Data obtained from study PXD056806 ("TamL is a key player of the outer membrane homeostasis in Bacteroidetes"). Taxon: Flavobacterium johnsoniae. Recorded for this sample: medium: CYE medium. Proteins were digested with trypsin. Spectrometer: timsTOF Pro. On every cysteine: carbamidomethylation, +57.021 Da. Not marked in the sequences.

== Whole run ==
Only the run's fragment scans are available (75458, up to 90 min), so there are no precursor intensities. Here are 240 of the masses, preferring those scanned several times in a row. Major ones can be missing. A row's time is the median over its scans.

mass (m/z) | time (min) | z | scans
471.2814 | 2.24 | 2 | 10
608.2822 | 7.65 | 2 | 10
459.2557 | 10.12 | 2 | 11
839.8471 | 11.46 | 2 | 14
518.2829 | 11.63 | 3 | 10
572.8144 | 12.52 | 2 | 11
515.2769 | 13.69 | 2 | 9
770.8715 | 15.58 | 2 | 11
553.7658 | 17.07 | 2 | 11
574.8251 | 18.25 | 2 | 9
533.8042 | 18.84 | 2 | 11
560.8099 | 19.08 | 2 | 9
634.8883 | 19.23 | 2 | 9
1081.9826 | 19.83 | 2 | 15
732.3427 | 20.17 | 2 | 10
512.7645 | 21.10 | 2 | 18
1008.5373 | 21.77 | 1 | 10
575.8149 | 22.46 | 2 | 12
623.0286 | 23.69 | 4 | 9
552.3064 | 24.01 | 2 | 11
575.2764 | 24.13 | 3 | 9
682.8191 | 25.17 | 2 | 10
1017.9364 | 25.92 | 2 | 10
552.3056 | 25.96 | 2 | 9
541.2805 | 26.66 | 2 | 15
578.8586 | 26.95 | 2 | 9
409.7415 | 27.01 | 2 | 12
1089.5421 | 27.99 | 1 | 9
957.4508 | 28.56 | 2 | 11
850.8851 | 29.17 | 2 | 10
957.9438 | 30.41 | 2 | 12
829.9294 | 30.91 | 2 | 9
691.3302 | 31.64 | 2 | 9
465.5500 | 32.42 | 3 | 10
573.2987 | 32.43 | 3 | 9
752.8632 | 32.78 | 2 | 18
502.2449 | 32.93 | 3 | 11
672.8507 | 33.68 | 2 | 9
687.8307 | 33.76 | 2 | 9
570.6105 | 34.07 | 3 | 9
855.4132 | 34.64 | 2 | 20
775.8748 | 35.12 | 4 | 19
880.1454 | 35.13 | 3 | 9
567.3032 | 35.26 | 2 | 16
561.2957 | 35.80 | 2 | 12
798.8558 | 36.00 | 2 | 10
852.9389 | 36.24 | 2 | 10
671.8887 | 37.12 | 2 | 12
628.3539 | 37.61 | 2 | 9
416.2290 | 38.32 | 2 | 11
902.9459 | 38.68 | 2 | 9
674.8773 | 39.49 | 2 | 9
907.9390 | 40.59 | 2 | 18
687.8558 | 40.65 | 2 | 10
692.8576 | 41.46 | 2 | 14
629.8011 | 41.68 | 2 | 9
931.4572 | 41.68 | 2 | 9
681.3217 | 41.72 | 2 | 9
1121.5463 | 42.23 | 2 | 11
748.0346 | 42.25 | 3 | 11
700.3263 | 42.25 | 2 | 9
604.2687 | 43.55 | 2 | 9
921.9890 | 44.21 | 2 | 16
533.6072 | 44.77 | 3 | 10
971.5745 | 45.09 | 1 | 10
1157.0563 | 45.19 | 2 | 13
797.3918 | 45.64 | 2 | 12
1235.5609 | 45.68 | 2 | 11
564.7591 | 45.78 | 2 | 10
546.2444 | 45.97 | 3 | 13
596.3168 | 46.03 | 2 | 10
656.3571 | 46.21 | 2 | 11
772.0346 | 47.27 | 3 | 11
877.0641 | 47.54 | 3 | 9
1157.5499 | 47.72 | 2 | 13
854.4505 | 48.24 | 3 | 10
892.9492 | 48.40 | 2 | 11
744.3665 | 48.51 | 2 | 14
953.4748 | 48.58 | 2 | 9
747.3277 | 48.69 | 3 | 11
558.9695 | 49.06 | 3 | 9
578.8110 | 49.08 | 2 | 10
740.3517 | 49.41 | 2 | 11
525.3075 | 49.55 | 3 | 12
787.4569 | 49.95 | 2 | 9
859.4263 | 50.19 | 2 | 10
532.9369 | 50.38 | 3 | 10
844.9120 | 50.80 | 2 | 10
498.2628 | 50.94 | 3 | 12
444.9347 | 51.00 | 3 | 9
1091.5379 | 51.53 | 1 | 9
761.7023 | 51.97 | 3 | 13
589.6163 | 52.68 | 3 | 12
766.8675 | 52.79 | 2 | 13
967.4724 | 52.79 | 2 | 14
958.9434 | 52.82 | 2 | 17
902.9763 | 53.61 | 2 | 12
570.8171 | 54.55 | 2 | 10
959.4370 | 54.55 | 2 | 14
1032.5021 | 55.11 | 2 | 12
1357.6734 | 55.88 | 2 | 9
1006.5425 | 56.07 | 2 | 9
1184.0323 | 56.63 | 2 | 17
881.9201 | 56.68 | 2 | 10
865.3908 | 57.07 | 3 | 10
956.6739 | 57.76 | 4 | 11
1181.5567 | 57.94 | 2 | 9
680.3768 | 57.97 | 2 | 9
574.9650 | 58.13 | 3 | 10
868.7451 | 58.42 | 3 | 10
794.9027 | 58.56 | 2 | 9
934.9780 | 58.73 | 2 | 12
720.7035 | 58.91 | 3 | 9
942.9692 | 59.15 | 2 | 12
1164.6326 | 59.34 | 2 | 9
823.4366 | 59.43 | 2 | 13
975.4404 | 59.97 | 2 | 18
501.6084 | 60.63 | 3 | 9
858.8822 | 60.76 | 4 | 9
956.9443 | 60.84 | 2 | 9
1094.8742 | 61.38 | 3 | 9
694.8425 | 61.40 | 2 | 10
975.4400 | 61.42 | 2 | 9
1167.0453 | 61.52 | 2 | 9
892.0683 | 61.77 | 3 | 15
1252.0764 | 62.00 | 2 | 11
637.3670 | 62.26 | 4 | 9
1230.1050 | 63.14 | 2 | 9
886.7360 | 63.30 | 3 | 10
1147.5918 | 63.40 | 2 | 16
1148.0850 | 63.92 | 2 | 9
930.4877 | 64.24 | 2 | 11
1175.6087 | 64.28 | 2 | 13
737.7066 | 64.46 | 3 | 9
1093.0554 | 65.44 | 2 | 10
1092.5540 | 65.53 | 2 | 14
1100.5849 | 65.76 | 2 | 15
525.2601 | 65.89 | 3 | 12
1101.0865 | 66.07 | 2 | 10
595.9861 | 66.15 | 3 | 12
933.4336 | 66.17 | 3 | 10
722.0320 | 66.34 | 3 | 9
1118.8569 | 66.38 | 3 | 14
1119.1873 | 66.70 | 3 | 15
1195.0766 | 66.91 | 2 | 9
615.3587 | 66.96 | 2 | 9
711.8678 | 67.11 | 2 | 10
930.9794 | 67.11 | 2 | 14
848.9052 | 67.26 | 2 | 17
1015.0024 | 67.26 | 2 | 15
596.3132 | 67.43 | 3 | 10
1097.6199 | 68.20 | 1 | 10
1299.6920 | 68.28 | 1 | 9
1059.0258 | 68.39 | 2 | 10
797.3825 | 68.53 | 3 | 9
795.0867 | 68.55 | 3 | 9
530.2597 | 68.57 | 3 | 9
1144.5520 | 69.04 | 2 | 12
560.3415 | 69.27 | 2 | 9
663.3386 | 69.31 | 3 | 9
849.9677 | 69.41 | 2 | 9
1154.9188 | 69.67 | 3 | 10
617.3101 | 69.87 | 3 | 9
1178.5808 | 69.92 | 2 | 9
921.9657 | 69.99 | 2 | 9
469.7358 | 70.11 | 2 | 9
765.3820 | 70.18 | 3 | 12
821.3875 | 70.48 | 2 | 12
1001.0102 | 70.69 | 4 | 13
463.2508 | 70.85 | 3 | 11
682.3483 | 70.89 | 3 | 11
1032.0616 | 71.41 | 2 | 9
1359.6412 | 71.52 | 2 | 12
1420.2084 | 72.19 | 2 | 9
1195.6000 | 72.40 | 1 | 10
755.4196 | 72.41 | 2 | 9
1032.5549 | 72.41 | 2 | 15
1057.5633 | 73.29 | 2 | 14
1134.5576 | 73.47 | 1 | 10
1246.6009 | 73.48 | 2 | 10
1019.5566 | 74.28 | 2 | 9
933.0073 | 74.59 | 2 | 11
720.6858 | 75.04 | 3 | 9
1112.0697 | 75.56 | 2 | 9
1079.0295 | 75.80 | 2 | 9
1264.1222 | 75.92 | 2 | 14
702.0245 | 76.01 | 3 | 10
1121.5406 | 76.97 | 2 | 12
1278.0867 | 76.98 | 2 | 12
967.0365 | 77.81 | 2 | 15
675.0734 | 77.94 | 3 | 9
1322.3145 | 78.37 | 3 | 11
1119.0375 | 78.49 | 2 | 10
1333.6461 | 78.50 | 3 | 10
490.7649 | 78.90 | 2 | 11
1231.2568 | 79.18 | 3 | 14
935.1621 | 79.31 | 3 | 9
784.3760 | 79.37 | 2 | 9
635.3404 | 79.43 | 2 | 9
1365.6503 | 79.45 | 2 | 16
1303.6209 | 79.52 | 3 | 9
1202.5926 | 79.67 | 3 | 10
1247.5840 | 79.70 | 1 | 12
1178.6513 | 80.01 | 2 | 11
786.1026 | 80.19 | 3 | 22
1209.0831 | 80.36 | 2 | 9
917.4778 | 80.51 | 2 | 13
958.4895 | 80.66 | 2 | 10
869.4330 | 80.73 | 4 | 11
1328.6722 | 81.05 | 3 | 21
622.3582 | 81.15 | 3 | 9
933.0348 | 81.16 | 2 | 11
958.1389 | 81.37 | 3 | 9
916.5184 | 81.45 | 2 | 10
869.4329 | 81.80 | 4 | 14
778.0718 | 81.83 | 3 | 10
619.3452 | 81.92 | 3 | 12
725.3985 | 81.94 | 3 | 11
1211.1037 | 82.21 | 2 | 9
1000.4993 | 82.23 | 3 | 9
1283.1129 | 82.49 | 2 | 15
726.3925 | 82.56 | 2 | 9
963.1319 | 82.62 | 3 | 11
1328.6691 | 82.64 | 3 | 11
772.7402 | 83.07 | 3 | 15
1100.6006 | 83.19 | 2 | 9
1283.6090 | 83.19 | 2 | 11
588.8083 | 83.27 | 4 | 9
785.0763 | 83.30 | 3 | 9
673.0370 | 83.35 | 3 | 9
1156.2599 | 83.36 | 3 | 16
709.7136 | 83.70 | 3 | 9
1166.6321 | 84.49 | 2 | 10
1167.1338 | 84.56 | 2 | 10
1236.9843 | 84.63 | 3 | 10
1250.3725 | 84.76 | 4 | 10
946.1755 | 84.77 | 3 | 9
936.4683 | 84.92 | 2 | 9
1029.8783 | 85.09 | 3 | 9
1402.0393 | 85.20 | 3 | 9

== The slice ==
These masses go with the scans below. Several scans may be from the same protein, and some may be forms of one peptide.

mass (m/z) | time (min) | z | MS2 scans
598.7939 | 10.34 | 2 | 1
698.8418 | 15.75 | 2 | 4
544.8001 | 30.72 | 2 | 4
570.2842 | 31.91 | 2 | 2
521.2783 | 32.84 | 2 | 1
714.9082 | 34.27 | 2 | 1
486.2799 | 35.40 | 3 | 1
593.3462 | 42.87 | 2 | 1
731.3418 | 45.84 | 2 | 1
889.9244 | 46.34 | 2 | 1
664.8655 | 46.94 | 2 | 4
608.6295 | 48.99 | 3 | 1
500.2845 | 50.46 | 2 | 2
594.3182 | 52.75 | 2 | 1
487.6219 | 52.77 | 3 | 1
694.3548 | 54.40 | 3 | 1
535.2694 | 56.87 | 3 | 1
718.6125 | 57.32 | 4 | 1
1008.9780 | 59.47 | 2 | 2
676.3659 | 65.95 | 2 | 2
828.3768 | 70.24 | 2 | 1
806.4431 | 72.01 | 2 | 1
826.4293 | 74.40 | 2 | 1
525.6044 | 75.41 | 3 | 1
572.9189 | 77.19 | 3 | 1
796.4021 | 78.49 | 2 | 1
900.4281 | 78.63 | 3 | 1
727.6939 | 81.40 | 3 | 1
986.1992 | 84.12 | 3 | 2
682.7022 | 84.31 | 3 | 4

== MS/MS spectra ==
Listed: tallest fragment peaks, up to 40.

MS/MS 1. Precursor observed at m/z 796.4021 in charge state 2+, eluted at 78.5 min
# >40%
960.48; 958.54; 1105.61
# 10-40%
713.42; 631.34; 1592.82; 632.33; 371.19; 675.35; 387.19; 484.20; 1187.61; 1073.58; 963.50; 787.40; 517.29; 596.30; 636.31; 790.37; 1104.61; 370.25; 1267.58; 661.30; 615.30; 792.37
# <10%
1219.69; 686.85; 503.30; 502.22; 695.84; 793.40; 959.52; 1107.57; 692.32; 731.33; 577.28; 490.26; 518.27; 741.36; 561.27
Peptide: TTTTNIGLDFSFFK, probable
From: SusC-like TonB-dependent receptor (Fjoh_2008, A5FIC5)
What each peak is:
ion	m/z
b4-H2O	387.19
b6-NH3	615.30
b6	632.33
y5	675.35
y12-NH3++	686.85
parent-H2O++	787.40
y8	960.48
y10	1187.61

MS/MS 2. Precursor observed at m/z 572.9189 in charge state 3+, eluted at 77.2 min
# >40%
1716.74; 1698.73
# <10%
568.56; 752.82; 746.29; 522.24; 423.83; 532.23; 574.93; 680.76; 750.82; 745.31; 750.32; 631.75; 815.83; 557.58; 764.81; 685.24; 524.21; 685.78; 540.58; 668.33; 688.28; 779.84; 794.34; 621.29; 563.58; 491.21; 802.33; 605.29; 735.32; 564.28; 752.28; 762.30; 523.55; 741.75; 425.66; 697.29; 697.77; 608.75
Peptide: unknown

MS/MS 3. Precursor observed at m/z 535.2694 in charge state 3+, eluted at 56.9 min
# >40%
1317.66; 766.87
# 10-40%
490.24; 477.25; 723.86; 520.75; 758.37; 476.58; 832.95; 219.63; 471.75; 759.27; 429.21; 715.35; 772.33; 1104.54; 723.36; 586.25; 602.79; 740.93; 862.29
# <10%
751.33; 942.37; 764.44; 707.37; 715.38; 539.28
Peptide: ASQLFDRDSFYVR, confident
From: SusC-like TonB-dependent receptor (Fjoh_2008, A5FIC5)
What each peak is:
ion	m/z
y7++	471.75
y8-NH3++	520.75
y9++	602.79
b12++	715.35
y11++	723.36
y11++ M+1	723.86
y12-NH3++	758.37
y12++	766.87
y10	1317.66

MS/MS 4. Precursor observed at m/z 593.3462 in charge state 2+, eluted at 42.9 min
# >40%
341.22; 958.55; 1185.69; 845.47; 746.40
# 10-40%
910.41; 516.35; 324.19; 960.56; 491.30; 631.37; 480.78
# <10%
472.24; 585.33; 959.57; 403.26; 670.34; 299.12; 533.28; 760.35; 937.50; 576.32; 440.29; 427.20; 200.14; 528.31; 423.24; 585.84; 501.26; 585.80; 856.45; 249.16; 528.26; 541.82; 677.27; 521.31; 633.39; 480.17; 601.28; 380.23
Peptide: NLLVDDLKQK, confident
From: Peptidoglycan hydrolase (Fjoh_1913, A5FIM2)
What each peak is:
ion	m/z
a2	200.14
b3-NH3	324.19
b3	341.22
y3	403.26
y7++	423.24
b4	440.29
internal DDLK	472.24
y4	516.35
y5	631.37
b6	670.34
y6	746.40
y7	845.47
y8	958.55
parent	1185.69

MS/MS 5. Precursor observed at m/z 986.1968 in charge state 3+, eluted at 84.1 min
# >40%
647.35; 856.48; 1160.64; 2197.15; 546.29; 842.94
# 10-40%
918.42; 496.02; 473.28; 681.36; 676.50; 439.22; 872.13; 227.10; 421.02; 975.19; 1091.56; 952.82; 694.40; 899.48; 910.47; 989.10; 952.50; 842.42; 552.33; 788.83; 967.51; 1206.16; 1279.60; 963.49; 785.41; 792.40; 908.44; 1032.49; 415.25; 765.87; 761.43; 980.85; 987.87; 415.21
Peptide: LTPYATIEENLPNLNLEDIETITVLK, possible
From: SusC-like TonB-dependent receptor (Fjoh_2008, A5FIC5), if the peptide is right
What each peak is:
ion	m/z
b5	546.29
b6	647.35
internal PNLNLE	681.36
y12++	694.40
y15++	856.48
y10	1160.64
y21++	1206.16
y19	2197.15

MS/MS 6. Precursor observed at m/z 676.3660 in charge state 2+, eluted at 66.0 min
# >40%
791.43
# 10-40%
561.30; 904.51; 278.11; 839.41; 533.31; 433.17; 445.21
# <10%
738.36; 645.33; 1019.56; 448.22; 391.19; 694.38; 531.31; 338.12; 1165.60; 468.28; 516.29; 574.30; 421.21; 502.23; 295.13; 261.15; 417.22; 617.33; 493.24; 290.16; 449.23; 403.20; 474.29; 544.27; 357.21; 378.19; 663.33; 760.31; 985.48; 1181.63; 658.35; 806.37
Peptide: AVYNLPYGDIVK, confident
From: SusC-like TonB-dependent receptor (Fjoh_2008, A5FIC5)
What each peak is:
ion	m/z
internal PYGD	433.17
b4	448.22
y4	474.29
y5	531.31
a5	533.31
b5-NH3	544.27
b5	561.30
internal PYGDIV	645.33
b6	658.35
y6	694.38
y7	791.43
y8	904.51
y10	1181.63

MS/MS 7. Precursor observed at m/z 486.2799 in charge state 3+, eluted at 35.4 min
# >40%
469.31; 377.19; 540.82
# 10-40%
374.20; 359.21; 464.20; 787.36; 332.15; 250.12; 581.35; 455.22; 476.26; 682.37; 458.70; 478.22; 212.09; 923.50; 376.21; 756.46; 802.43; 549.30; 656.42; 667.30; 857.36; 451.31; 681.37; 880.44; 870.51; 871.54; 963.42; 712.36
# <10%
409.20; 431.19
Peptide: NYVPINTSVPPKK, probable
From: Peptidoglycan hydrolase (Fjoh_1913, A5FIM2)
What each peak is:
ion	m/z
a2	250.12
b3	377.19
y4	469.31
y10++	540.82
y11-H2O++	581.35
y7	756.46
y8	870.51

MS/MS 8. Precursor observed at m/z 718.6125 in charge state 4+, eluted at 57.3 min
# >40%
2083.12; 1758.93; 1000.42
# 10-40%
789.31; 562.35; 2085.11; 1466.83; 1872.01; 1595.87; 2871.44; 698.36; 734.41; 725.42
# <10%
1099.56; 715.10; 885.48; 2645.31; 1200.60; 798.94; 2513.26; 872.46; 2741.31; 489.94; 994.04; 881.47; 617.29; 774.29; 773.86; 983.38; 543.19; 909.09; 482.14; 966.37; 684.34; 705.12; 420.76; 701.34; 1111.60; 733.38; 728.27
Peptide: INMNSNDPNLYEVQKGDTLYSISKK, probable
From: Peptidoglycan hydrolase (Fjoh_1913, A5FIM2)
What each peak is:
ion	m/z
y5	562.35
internal PNLYE	617.29
y6	725.42
y19+++	733.38
b7	789.31
b9-NH3	983.38
b9	1000.42
y19++	1099.56
y10	1111.60
y13	1466.83
y14	1595.87
y15	1758.93
y16	1872.01
y18	2083.12
y22	2513.26
y24-NH3	2741.31

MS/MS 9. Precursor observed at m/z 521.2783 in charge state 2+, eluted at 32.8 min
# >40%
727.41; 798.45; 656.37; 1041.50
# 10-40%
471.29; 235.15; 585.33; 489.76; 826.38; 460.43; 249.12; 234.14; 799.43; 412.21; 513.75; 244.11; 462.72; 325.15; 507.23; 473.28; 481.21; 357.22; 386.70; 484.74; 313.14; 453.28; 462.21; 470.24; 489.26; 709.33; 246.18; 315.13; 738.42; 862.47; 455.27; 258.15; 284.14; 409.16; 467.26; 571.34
Peptide: GWAAANPNLK, confident
From: SusC-like TonB-dependent receptor (Fjoh_2008, A5FIC5)
What each peak is:
ion	m/z
b2	244.11
y3-NH3	357.22
y4-H2O	453.28
y4	471.29
y5	585.33
y6	656.37
y7	727.41
y8	798.45

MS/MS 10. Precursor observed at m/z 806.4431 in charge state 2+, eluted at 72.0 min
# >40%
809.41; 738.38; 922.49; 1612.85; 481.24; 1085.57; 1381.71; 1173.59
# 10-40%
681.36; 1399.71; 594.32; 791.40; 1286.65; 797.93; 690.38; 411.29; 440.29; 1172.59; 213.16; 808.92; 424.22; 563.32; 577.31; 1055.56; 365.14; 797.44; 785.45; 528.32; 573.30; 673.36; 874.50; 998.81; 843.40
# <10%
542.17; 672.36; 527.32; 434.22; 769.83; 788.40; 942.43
Peptide: LVLNSYLAGSIGNYK, confident
From: TonB-dependent receptor (Fjoh_0423, A5FMW0)
What each peak is:
ion	m/z
b2	213.16
internal NSY	365.14
y3	424.22
b4	440.29
y4	481.24
b5	527.32
y5	594.32
b6-H2O	672.36
b6-NH3	673.36
y6	681.36
b6	690.38
y7	738.38
b7-H2O	785.45
y8-H2O	791.40
parent-H2O++	797.44
parent-NH3++	797.93
y8	809.41
b8	874.50
y9	922.49
y10	1085.57
y11	1172.59
y12	1286.65
y13-H2O	1381.71
y13	1399.71

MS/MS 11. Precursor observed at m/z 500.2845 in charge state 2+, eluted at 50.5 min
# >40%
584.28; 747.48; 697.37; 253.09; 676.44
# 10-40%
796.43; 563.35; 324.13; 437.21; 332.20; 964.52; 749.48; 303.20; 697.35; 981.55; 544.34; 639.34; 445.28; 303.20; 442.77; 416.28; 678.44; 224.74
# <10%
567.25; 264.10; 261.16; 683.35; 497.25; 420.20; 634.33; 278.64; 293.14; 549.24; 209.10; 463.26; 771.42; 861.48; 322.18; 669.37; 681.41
Peptide: DHALFLVGK, confident
From: Peptidoglycan hydrolase (Fjoh_1913, A5FIM2)
What each peak is:
ion	m/z
b2	253.09
internal LF	261.16
y3	303.20
internal HAL	322.18
b3	324.13
internal ALF	332.20
y4	416.28
b4	437.21
y8++	442.77
internal ALFL	445.28
y5	563.35
b5	584.28
a6	669.37
y6	676.44
b6	697.37
y7	747.48
b7	796.43

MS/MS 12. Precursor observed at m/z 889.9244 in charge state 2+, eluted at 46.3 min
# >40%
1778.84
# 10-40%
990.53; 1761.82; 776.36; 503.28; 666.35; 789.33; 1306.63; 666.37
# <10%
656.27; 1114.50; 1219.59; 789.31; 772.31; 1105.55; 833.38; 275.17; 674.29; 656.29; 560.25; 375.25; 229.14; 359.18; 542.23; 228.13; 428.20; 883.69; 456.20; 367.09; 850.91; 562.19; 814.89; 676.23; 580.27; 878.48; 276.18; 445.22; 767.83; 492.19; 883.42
Against scan 8, the neutral mass is about 1092.59 Da lighter. Shared peaks include scan 8's b7. Shifted by that mass: that scan's y14 to 503.28 (y4 here), y15 to 666.35 (y5 here), y18 to 990.53 (y8 here).
Peptide: INMNSNDPNLYEVQK, confident
From: Peptidoglycan hydrolase (Fjoh_1913, A5FIM2)
What each peak is:
ion	m/z
b2	228.13
y2	275.17
b3	359.18
b4-NH3	456.20
y4	503.28
b5-H2O	542.23
b5	560.25
b6-H2O	656.29
y5	666.35
b6	674.29
y13-NH3++	767.83
b7-NH3	772.31
y13++	776.36
b7	789.31
y14++	833.38
y8	990.53
y9	1105.55
y10	1219.59
y11	1306.63
parent	1778.84

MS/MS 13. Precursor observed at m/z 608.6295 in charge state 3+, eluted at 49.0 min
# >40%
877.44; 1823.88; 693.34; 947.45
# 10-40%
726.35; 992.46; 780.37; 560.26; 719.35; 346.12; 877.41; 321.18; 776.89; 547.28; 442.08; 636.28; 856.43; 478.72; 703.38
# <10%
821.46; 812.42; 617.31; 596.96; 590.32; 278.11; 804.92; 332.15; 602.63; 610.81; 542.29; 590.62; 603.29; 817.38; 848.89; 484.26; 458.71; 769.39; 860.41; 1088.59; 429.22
Peptide: KCVLTTEDPSFFSHR, probable
From: Transglycosylase (SAMN05444388_10821, A0A1M5R6H7)
What each peak is:
ion	m/z
b4-NH3	484.26
parent-H2O+++	602.63
y5	693.34
b6	703.38
y6	780.37
y7-NH3	860.41
y7	877.44
b8	947.45
y8	992.46
parent	1823.88

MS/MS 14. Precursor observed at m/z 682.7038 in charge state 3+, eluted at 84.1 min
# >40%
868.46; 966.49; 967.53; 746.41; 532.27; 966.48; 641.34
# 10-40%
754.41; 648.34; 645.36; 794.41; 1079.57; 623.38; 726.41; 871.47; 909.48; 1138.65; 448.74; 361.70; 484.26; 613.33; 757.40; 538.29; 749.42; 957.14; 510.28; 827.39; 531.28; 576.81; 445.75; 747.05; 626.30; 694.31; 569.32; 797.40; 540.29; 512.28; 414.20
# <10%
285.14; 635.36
Peptide: MPILGEINVIGYTLEEVR, confident
From: Wza (wza, A5FN23)
What each peak is:
ion	m/z
internal GEIN	414.20
b5	512.28
y9-H2O++	531.28
y4	532.27
y9++	540.29
internal PILGEI	623.38
b6	641.34
y5	645.36
y6	746.41
b7	754.41
b8	868.46
y7	909.48
y8	966.49
b9	967.53
y9	1079.57

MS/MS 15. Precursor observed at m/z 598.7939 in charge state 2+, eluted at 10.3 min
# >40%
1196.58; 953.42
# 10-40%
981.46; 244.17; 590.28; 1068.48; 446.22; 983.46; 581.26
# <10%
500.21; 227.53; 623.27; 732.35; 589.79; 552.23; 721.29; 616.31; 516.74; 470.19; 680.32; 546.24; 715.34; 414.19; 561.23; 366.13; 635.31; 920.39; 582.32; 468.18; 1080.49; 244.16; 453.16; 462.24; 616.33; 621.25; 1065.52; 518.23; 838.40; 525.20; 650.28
Peptide: KSSYDVASDPK, confident
From: Peptidoglycan hydrolase (Fjoh_1913, A5FIM2)
What each peak is:
ion	m/z
y2	244.17
internal SYD	366.13
y4	446.22
b10-H2O++	516.74
b5	581.26
parent-H2O++	589.79
parent-NH3++	590.28
y6	616.33
b6	680.32
b8	838.40
b9	953.42
y9	981.46
y10	1068.48
parent	1196.58

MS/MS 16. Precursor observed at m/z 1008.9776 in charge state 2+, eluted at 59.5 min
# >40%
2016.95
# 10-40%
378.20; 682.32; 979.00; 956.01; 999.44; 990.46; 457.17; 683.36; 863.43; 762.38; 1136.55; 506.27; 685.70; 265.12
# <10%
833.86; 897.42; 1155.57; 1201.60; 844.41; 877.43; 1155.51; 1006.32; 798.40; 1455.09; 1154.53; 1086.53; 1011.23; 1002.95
Peptide: TYLQSGNVFVESEEEASK, possible
From: Uncharacterized conserved protein, DUF1697 family (SAMN05444388_11050, A0A1M5SM37), if the peptide is right
What each peak is:
ion	m/z
b2	265.12
b3	378.20
b4	506.27
b8	863.43
y10	1154.53
parent	2016.95

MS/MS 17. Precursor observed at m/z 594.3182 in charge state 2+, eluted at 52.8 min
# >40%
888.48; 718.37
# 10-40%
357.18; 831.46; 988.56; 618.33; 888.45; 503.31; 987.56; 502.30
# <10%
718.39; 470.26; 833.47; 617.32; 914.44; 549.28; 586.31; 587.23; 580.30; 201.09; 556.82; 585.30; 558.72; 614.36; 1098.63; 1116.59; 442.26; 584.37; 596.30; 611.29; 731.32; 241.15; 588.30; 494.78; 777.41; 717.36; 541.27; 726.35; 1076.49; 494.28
Peptide: AEVGITDDLVR, confident
From: Cystathionine gamma-lyase (SAMN05444388_109104, A0A1M5S338)
What each peak is:
ion	m/z
b2	201.09
b4	357.18
a5	442.26
b5	470.26
y9++	494.28
y9++ M+1	494.78
y4	502.30
parent-H2O++	585.30
y5	617.32
y6	718.37
y7	831.46
y8	888.48
b9	914.44
y10	1116.59

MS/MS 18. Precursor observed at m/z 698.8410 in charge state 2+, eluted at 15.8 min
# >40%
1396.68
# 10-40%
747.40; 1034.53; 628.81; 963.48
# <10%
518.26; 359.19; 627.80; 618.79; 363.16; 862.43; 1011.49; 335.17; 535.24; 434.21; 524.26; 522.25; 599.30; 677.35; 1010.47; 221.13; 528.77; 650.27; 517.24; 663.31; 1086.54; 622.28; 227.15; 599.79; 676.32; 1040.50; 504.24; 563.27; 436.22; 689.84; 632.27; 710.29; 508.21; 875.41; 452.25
Peptide: AAGYATDPKYPDK, confident
From: Peptidoglycan hydrolase (Fjoh_1913, A5FIM2)
What each peak is:
ion	m/z
a4	335.17
y3	359.19
b4	363.16
b5	434.21
y4-H2O	504.24
b6-H2O	517.24
y4	522.25
b6	535.24
y10++	599.30
y11-H2O++	618.79
a7	622.28
y11++	627.80
b7-H2O	632.27
b7	650.27
y12++	663.31
parent-H2O++	689.84
y6	747.40
y7	862.43
b9	875.41
y8	963.48
y9	1034.53
parent	1396.68

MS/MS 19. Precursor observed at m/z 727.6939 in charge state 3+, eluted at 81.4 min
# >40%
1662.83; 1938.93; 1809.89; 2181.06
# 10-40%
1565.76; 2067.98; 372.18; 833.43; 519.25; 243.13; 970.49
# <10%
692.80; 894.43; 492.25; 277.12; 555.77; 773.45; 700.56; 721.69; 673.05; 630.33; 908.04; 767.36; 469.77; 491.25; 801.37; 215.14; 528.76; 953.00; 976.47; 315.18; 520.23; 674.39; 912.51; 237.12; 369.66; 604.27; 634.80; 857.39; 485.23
Peptide: LEEFPPAWKEFENLFER, possible
From: NADH-quinone oxidoreductase subunit D (nuoD, A5FKI7), if the peptide is right
What each peak is:
ion	m/z
a2	215.14
b2	243.13
internal EF	277.12
internal WK	315.18
b3	372.18
a4	491.25
b4	519.25
parent-H2O+++	721.69
y12	1565.76
y13	1662.83
y14	1809.89
y15	1938.93
y16	2067.98
parent	2181.06

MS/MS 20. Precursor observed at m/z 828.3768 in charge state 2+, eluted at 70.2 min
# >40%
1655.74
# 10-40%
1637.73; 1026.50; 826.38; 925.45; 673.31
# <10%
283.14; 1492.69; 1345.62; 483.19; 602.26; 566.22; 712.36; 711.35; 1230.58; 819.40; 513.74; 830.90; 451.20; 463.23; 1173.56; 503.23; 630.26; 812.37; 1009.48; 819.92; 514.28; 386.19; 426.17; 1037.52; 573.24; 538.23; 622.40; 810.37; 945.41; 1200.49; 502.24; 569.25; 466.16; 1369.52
Peptide: YFDGFTVDDHGNIR, confident
From: Wza (wza, A5FN23)
What each peak is:
ion	m/z
a2	283.14
b3	426.17
y8++	463.23
b4	483.19
b5	630.26
y12++	673.31
y6	711.35
b7-H2O	812.37
y7	826.38
y8	925.45
b8	945.41
y9-NH3	1009.48
y9	1026.50
y10	1173.56
y11	1230.58
y12	1345.62
y13	1492.69
parent	1655.74

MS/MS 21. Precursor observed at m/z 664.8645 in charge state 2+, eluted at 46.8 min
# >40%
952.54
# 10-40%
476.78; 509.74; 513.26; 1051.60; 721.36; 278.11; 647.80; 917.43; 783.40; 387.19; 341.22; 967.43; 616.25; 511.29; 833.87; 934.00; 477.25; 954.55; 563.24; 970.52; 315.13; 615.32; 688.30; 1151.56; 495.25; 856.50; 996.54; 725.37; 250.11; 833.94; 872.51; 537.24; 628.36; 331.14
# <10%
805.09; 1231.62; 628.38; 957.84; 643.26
Peptide: NYVPINTSVPPK, probable
From: Peptidoglycan hydrolase (Fjoh_1913, A5FIM2)
What each peak is:
ion	m/z
a2	250.11
b2	278.11
y3	341.22
y9++	476.78
y6	628.36
y9	952.54
b9-H2O	970.52
y10	1051.60

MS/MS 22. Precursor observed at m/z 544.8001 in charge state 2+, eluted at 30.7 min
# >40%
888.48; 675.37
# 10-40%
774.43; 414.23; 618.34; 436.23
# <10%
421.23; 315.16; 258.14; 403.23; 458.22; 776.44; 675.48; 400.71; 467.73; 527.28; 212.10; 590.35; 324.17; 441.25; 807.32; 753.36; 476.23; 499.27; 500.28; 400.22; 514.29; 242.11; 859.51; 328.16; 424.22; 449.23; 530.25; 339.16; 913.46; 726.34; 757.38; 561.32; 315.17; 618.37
Peptide: TVNVGGITAEK, confident
From: NADH-quinone oxidoreductase subunit D (nuoD, A5FKI7)
What each peak is:
ion	m/z
y2-H2O	258.14
b3	315.16
internal NVGG	328.16
b4	414.23
y9-NH3++	436.23
y5	561.32
y6	618.34
y7	675.37
y8	774.43
y9	888.48

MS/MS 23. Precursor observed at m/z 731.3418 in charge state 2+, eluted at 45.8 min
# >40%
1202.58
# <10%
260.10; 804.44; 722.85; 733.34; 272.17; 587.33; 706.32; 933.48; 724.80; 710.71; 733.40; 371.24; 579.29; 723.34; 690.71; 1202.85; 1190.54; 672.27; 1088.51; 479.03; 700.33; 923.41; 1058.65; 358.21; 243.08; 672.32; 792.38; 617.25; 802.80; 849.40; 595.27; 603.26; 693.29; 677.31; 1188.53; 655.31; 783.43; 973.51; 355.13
Peptide: MQPGDEAFTNVPR, confident
From: SusC-like TonB-dependent receptor (Fjoh_2008, A5FIC5)
What each peak is:
ion	m/z
b2-NH3	243.08
b2	260.10
y2	272.17
y3	371.24
y6	733.40
y7	804.44
y8	933.48
y10-NH3	1088.51
b11	1190.54
y11	1202.58

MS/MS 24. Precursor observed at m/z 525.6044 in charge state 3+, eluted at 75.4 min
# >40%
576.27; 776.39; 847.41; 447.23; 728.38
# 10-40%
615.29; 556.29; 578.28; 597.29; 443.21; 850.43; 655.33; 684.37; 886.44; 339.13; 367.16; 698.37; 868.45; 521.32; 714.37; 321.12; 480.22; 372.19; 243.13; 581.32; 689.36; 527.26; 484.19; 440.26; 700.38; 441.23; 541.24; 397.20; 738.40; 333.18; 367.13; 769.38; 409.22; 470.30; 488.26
Peptide: TALEEALASIENGTR, confident
From: Cystathionine gamma-lyase (SAMN05444388_109104, A0A1M5S338)
What each peak is:
ion	m/z
internal LE	243.13
y3	333.18
b4-H2O	397.20
internal ALEE	443.21
y4	447.23
y5	576.27
b6-H2O	597.29
b6	615.29
y6	689.36
a7	700.38
b7	728.38
y7	776.39
y8	847.41
b9-H2O	868.45
b9	886.44

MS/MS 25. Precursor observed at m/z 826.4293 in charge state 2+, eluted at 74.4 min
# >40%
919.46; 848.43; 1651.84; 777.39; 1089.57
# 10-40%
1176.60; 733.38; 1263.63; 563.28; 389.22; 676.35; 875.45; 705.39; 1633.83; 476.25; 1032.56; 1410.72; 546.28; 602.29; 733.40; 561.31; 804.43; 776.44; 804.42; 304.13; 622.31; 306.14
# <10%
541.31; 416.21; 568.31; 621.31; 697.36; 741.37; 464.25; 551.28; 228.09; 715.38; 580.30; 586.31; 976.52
Peptide: GLAFSSGLAATDCILR, confident
From: Cystathionine gamma-lyase (SAMN05444388_109104, A0A1M5S338)
What each peak is:
ion	m/z
internal AFS	306.14
b4	389.22
b5	476.25
y4	561.31
b6	563.28
b7-H2O	602.29
y5	676.35
a8	705.39
b8-H2O	715.38
b8	733.38
y14++	741.37
a9	776.44
y6	777.39
b9	804.43
y7	848.43
b10	875.45
y8	919.46
b11	976.52
y9	1032.56
y10	1089.57
y11	1176.60
y12	1263.63
y13	1410.72
parent	1651.84

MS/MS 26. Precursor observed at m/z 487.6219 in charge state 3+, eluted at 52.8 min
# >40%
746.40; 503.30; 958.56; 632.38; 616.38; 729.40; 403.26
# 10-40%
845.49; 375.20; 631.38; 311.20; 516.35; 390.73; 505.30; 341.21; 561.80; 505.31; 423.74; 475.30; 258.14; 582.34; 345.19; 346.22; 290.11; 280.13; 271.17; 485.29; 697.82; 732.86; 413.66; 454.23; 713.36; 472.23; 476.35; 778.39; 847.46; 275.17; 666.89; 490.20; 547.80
Against scan 4, the neutral mass is about 275.17 Da heavier. Recurring here: that scan's y3, y4, y5, y6, y7 and y8. Moved by the same mass: scan 4's b3 to 616.38 (b5 here).
Peptide: KFNLLVDDLKQK, confident
From: Peptidoglycan hydrolase (Fjoh_1913, A5FIM2)
What each peak is:
ion	m/z
y2-NH3	258.14
y2	275.17
y3	403.26
a4	475.30
b4-H2O	485.29
b4	503.30
y4	516.35
b5	616.38
y5	631.38
y11++	666.89
y6	746.40
y7	845.49
y8	958.56

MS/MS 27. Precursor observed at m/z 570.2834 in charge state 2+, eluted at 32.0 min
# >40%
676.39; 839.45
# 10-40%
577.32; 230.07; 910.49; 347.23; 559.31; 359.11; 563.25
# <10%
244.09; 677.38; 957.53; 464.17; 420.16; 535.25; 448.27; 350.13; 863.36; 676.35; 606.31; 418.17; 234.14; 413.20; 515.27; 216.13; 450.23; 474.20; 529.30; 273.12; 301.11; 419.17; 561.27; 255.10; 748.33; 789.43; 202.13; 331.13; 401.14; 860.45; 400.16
Peptide: GGDAYVETLSK, confident
From: DUF4199 domain-containing protein (BKM63_05165, A0A1J7CPZ8)
What each peak is:
ion	m/z
y2-H2O	216.13
b3	230.07
y2	234.14
a4	273.12
b4	301.11
y3	347.23
internal DAY	350.13
y4	448.27
b5	464.17
a6	535.25
y5-H2O	559.31
parent-H2O++	561.27
b6	563.25
y5	577.32
y6	676.39
y7	839.45
y8	910.49

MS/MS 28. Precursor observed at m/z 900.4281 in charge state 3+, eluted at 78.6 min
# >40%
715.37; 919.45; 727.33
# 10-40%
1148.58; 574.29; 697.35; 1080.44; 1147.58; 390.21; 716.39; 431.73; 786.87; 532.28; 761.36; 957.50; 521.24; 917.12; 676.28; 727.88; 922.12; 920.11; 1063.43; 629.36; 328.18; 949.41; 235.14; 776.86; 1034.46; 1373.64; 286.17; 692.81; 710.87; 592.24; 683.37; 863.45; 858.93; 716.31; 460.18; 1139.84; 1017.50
Peptide: GTTSMNTNAMAPLYVIDGFPVENTR, probable
From: SusC-like TonB-dependent receptor (Fjoh_2008, A5FIC5)
What each peak is:
ion	m/z
internal VID	328.18
y3	390.21
y7++	431.73
b5-H2O	460.18
y10++	574.29
b6	592.24
y6-H2O	697.35
y6	715.37
y8	919.45
b11-NH3	1063.43
b11	1080.44
y10	1147.58
y10 M+1	1148.58

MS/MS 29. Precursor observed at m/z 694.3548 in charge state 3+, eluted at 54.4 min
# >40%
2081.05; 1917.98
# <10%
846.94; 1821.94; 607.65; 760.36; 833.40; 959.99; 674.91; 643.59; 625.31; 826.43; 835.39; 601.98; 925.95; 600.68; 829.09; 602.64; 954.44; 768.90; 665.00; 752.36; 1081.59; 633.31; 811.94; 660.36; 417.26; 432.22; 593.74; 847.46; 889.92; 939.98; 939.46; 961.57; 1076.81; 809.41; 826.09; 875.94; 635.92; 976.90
Peptide: YPQASESYRDHALFLVGK, probable
From: Peptidoglycan hydrolase (Fjoh_1913, A5FIM2)
What each peak is:
ion	m/z
y16+++	607.65
y15++	846.94
b15++	889.92
b16++	939.46
y17	1917.98
parent	2081.05

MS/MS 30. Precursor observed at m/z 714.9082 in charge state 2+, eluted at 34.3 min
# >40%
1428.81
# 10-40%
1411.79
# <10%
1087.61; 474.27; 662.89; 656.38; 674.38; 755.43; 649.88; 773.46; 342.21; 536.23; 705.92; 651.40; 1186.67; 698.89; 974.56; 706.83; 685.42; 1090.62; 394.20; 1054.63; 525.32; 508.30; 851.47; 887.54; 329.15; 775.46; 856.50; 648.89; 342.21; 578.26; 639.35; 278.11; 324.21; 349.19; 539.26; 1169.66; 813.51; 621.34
Peptide: NKVNSLVTVVNNK, confident
From: SusC-like TonB-dependent receptor (Fjoh_2008, A5FIC5)
What each peak is:
ion	m/z
b3-H2O	324.21
b3	342.21
y4	474.27
b6-NH3	639.35
y12-H2O++	648.89
b6	656.38
y6	674.38
parent-H2O++	705.92
b7	755.43
y7	773.46
b8	856.50
b10	1054.63
y10	1087.61
y11-NH3	1169.66
y11	1186.67
parent	1428.81

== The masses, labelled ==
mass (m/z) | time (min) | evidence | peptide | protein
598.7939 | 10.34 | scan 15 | KSSYDVASDPK | Peptidoglycan hydrolase (A5FIM2)
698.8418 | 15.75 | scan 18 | AAGYATDPKYPDK | Peptidoglycan hydrolase (A5FIM2)
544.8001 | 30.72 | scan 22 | TVNVGGITAEK | nuoD
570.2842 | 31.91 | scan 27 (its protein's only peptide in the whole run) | GGDAYVETLSK | DUF4199 domain-containing protein (A0A1J7CPZ8) (rests on one peptide)
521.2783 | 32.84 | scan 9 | GWAAANPNLK | SusC-like TonB-dependent receptor (A5FIC5)
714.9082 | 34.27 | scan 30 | NKVNSLVTVVNNK | SusC-like TonB-dependent receptor (A5FIC5)
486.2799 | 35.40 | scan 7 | NYVPINTSVPPKK | Peptidoglycan hydrolase (A5FIM2)
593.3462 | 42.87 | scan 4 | NLLVDDLKQK | Peptidoglycan hydrolase (A5FIM2)
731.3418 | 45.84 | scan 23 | MQPGDEAFTNVPR | SusC-like TonB-dependent receptor (A5FIC5)
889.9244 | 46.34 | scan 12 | INMNSNDPNLYEVQK | Peptidoglycan hydrolase (A5FIM2)
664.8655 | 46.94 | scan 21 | NYVPINTSVPPK | Peptidoglycan hydrolase (A5FIM2)
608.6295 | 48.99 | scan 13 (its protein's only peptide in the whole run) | KCVLTTEDPSFFSHR | Transglycosylase (A0A1M5R6H7) (rests on one peptide)
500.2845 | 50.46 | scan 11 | DHALFLVGK | Peptidoglycan hydrolase (A5FIM2)
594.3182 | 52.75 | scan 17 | AEVGITDDLVR | Cystathionine gamma-lyase (A0A1M5S338)
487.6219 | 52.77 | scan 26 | KFNLLVDDLKQK | Peptidoglycan hydrolase (A5FIM2)
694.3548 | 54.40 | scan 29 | YPQASESYRDHALFLVGK | Peptidoglycan hydrolase (A5FIM2)
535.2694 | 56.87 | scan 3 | ASQLFDRDSFYVR | SusC-like TonB-dependent receptor (A5FIC5)
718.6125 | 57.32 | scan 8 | INMNSNDPNLYEVQKGDTLYSISKK | Peptidoglycan hydrolase (A5FIM2)
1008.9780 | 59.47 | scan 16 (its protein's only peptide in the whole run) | TYLQSGNVFVESEEEASK (uncertain) | Uncharacterized conserved protein, DUF1697 family (A0A1M5SM37), if the peptide is right (rests on one peptide)
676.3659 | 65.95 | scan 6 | AVYNLPYGDIVK | SusC-like TonB-dependent receptor (A5FIC5)
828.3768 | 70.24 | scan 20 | YFDGFTVDDHGNIR | wza
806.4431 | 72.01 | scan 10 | LVLNSYLAGSIGNYK | TonB-dependent receptor (A5FMW0)
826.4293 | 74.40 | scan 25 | GLAFSSGLAATDCILR | Cystathionine gamma-lyase (A0A1M5S338)
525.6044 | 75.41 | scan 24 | TALEEALASIENGTR | Cystathionine gamma-lyase (A0A1M5S338)
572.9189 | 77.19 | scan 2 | unassigned | -
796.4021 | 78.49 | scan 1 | TTTTNIGLDFSFFK | SusC-like TonB-dependent receptor (A5FIC5)
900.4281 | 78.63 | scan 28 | GTTSMNTNAMAPLYVIDGFPVENTR | SusC-like TonB-dependent receptor (A5FIC5)
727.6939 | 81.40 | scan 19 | LEEFPPAWKEFENLFER (uncertain) | nuoD, if the peptide is right
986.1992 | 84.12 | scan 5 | LTPYATIEENLPNLNLEDIETITVLK (uncertain) | SusC-like TonB-dependent receptor (A5FIC5), if the peptide is right
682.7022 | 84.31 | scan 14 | MPILGEINVIGYTLEEVR | wza

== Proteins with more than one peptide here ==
- Scans 1, 3, 6, 9, 23, 28 and 30: 7 peptides of SusC-like TonB-dependent receptor (Fjoh_2008, A5FIC5). These scans cover residues 270-294, 381-390, 628-665, 870-883 and 1094-1106 of its 1198 residues. Scan 5 may belong here too.
- Scans 4, 7, 8, 11, 12, 15, 18, 21, 26 and 29: 10 peptides of Peptidoglycan hydrolase (Fjoh_1913, A5FIM2). These scans cover residues 150-167, 190-202 and 223-281 of its 298 residues.
- Scans 14 and 20: 2 peptides of Wza (wza, A5FN23). These scans cover residues 88-119 of its 263 residues.
- Scans 17, 24 and 25: 3 peptides of Cystathionine gamma-lyase (SAMN05444388_109104, A0A1M5S338). These scans cover residues 54-84 and 350-360 of its 380 residues.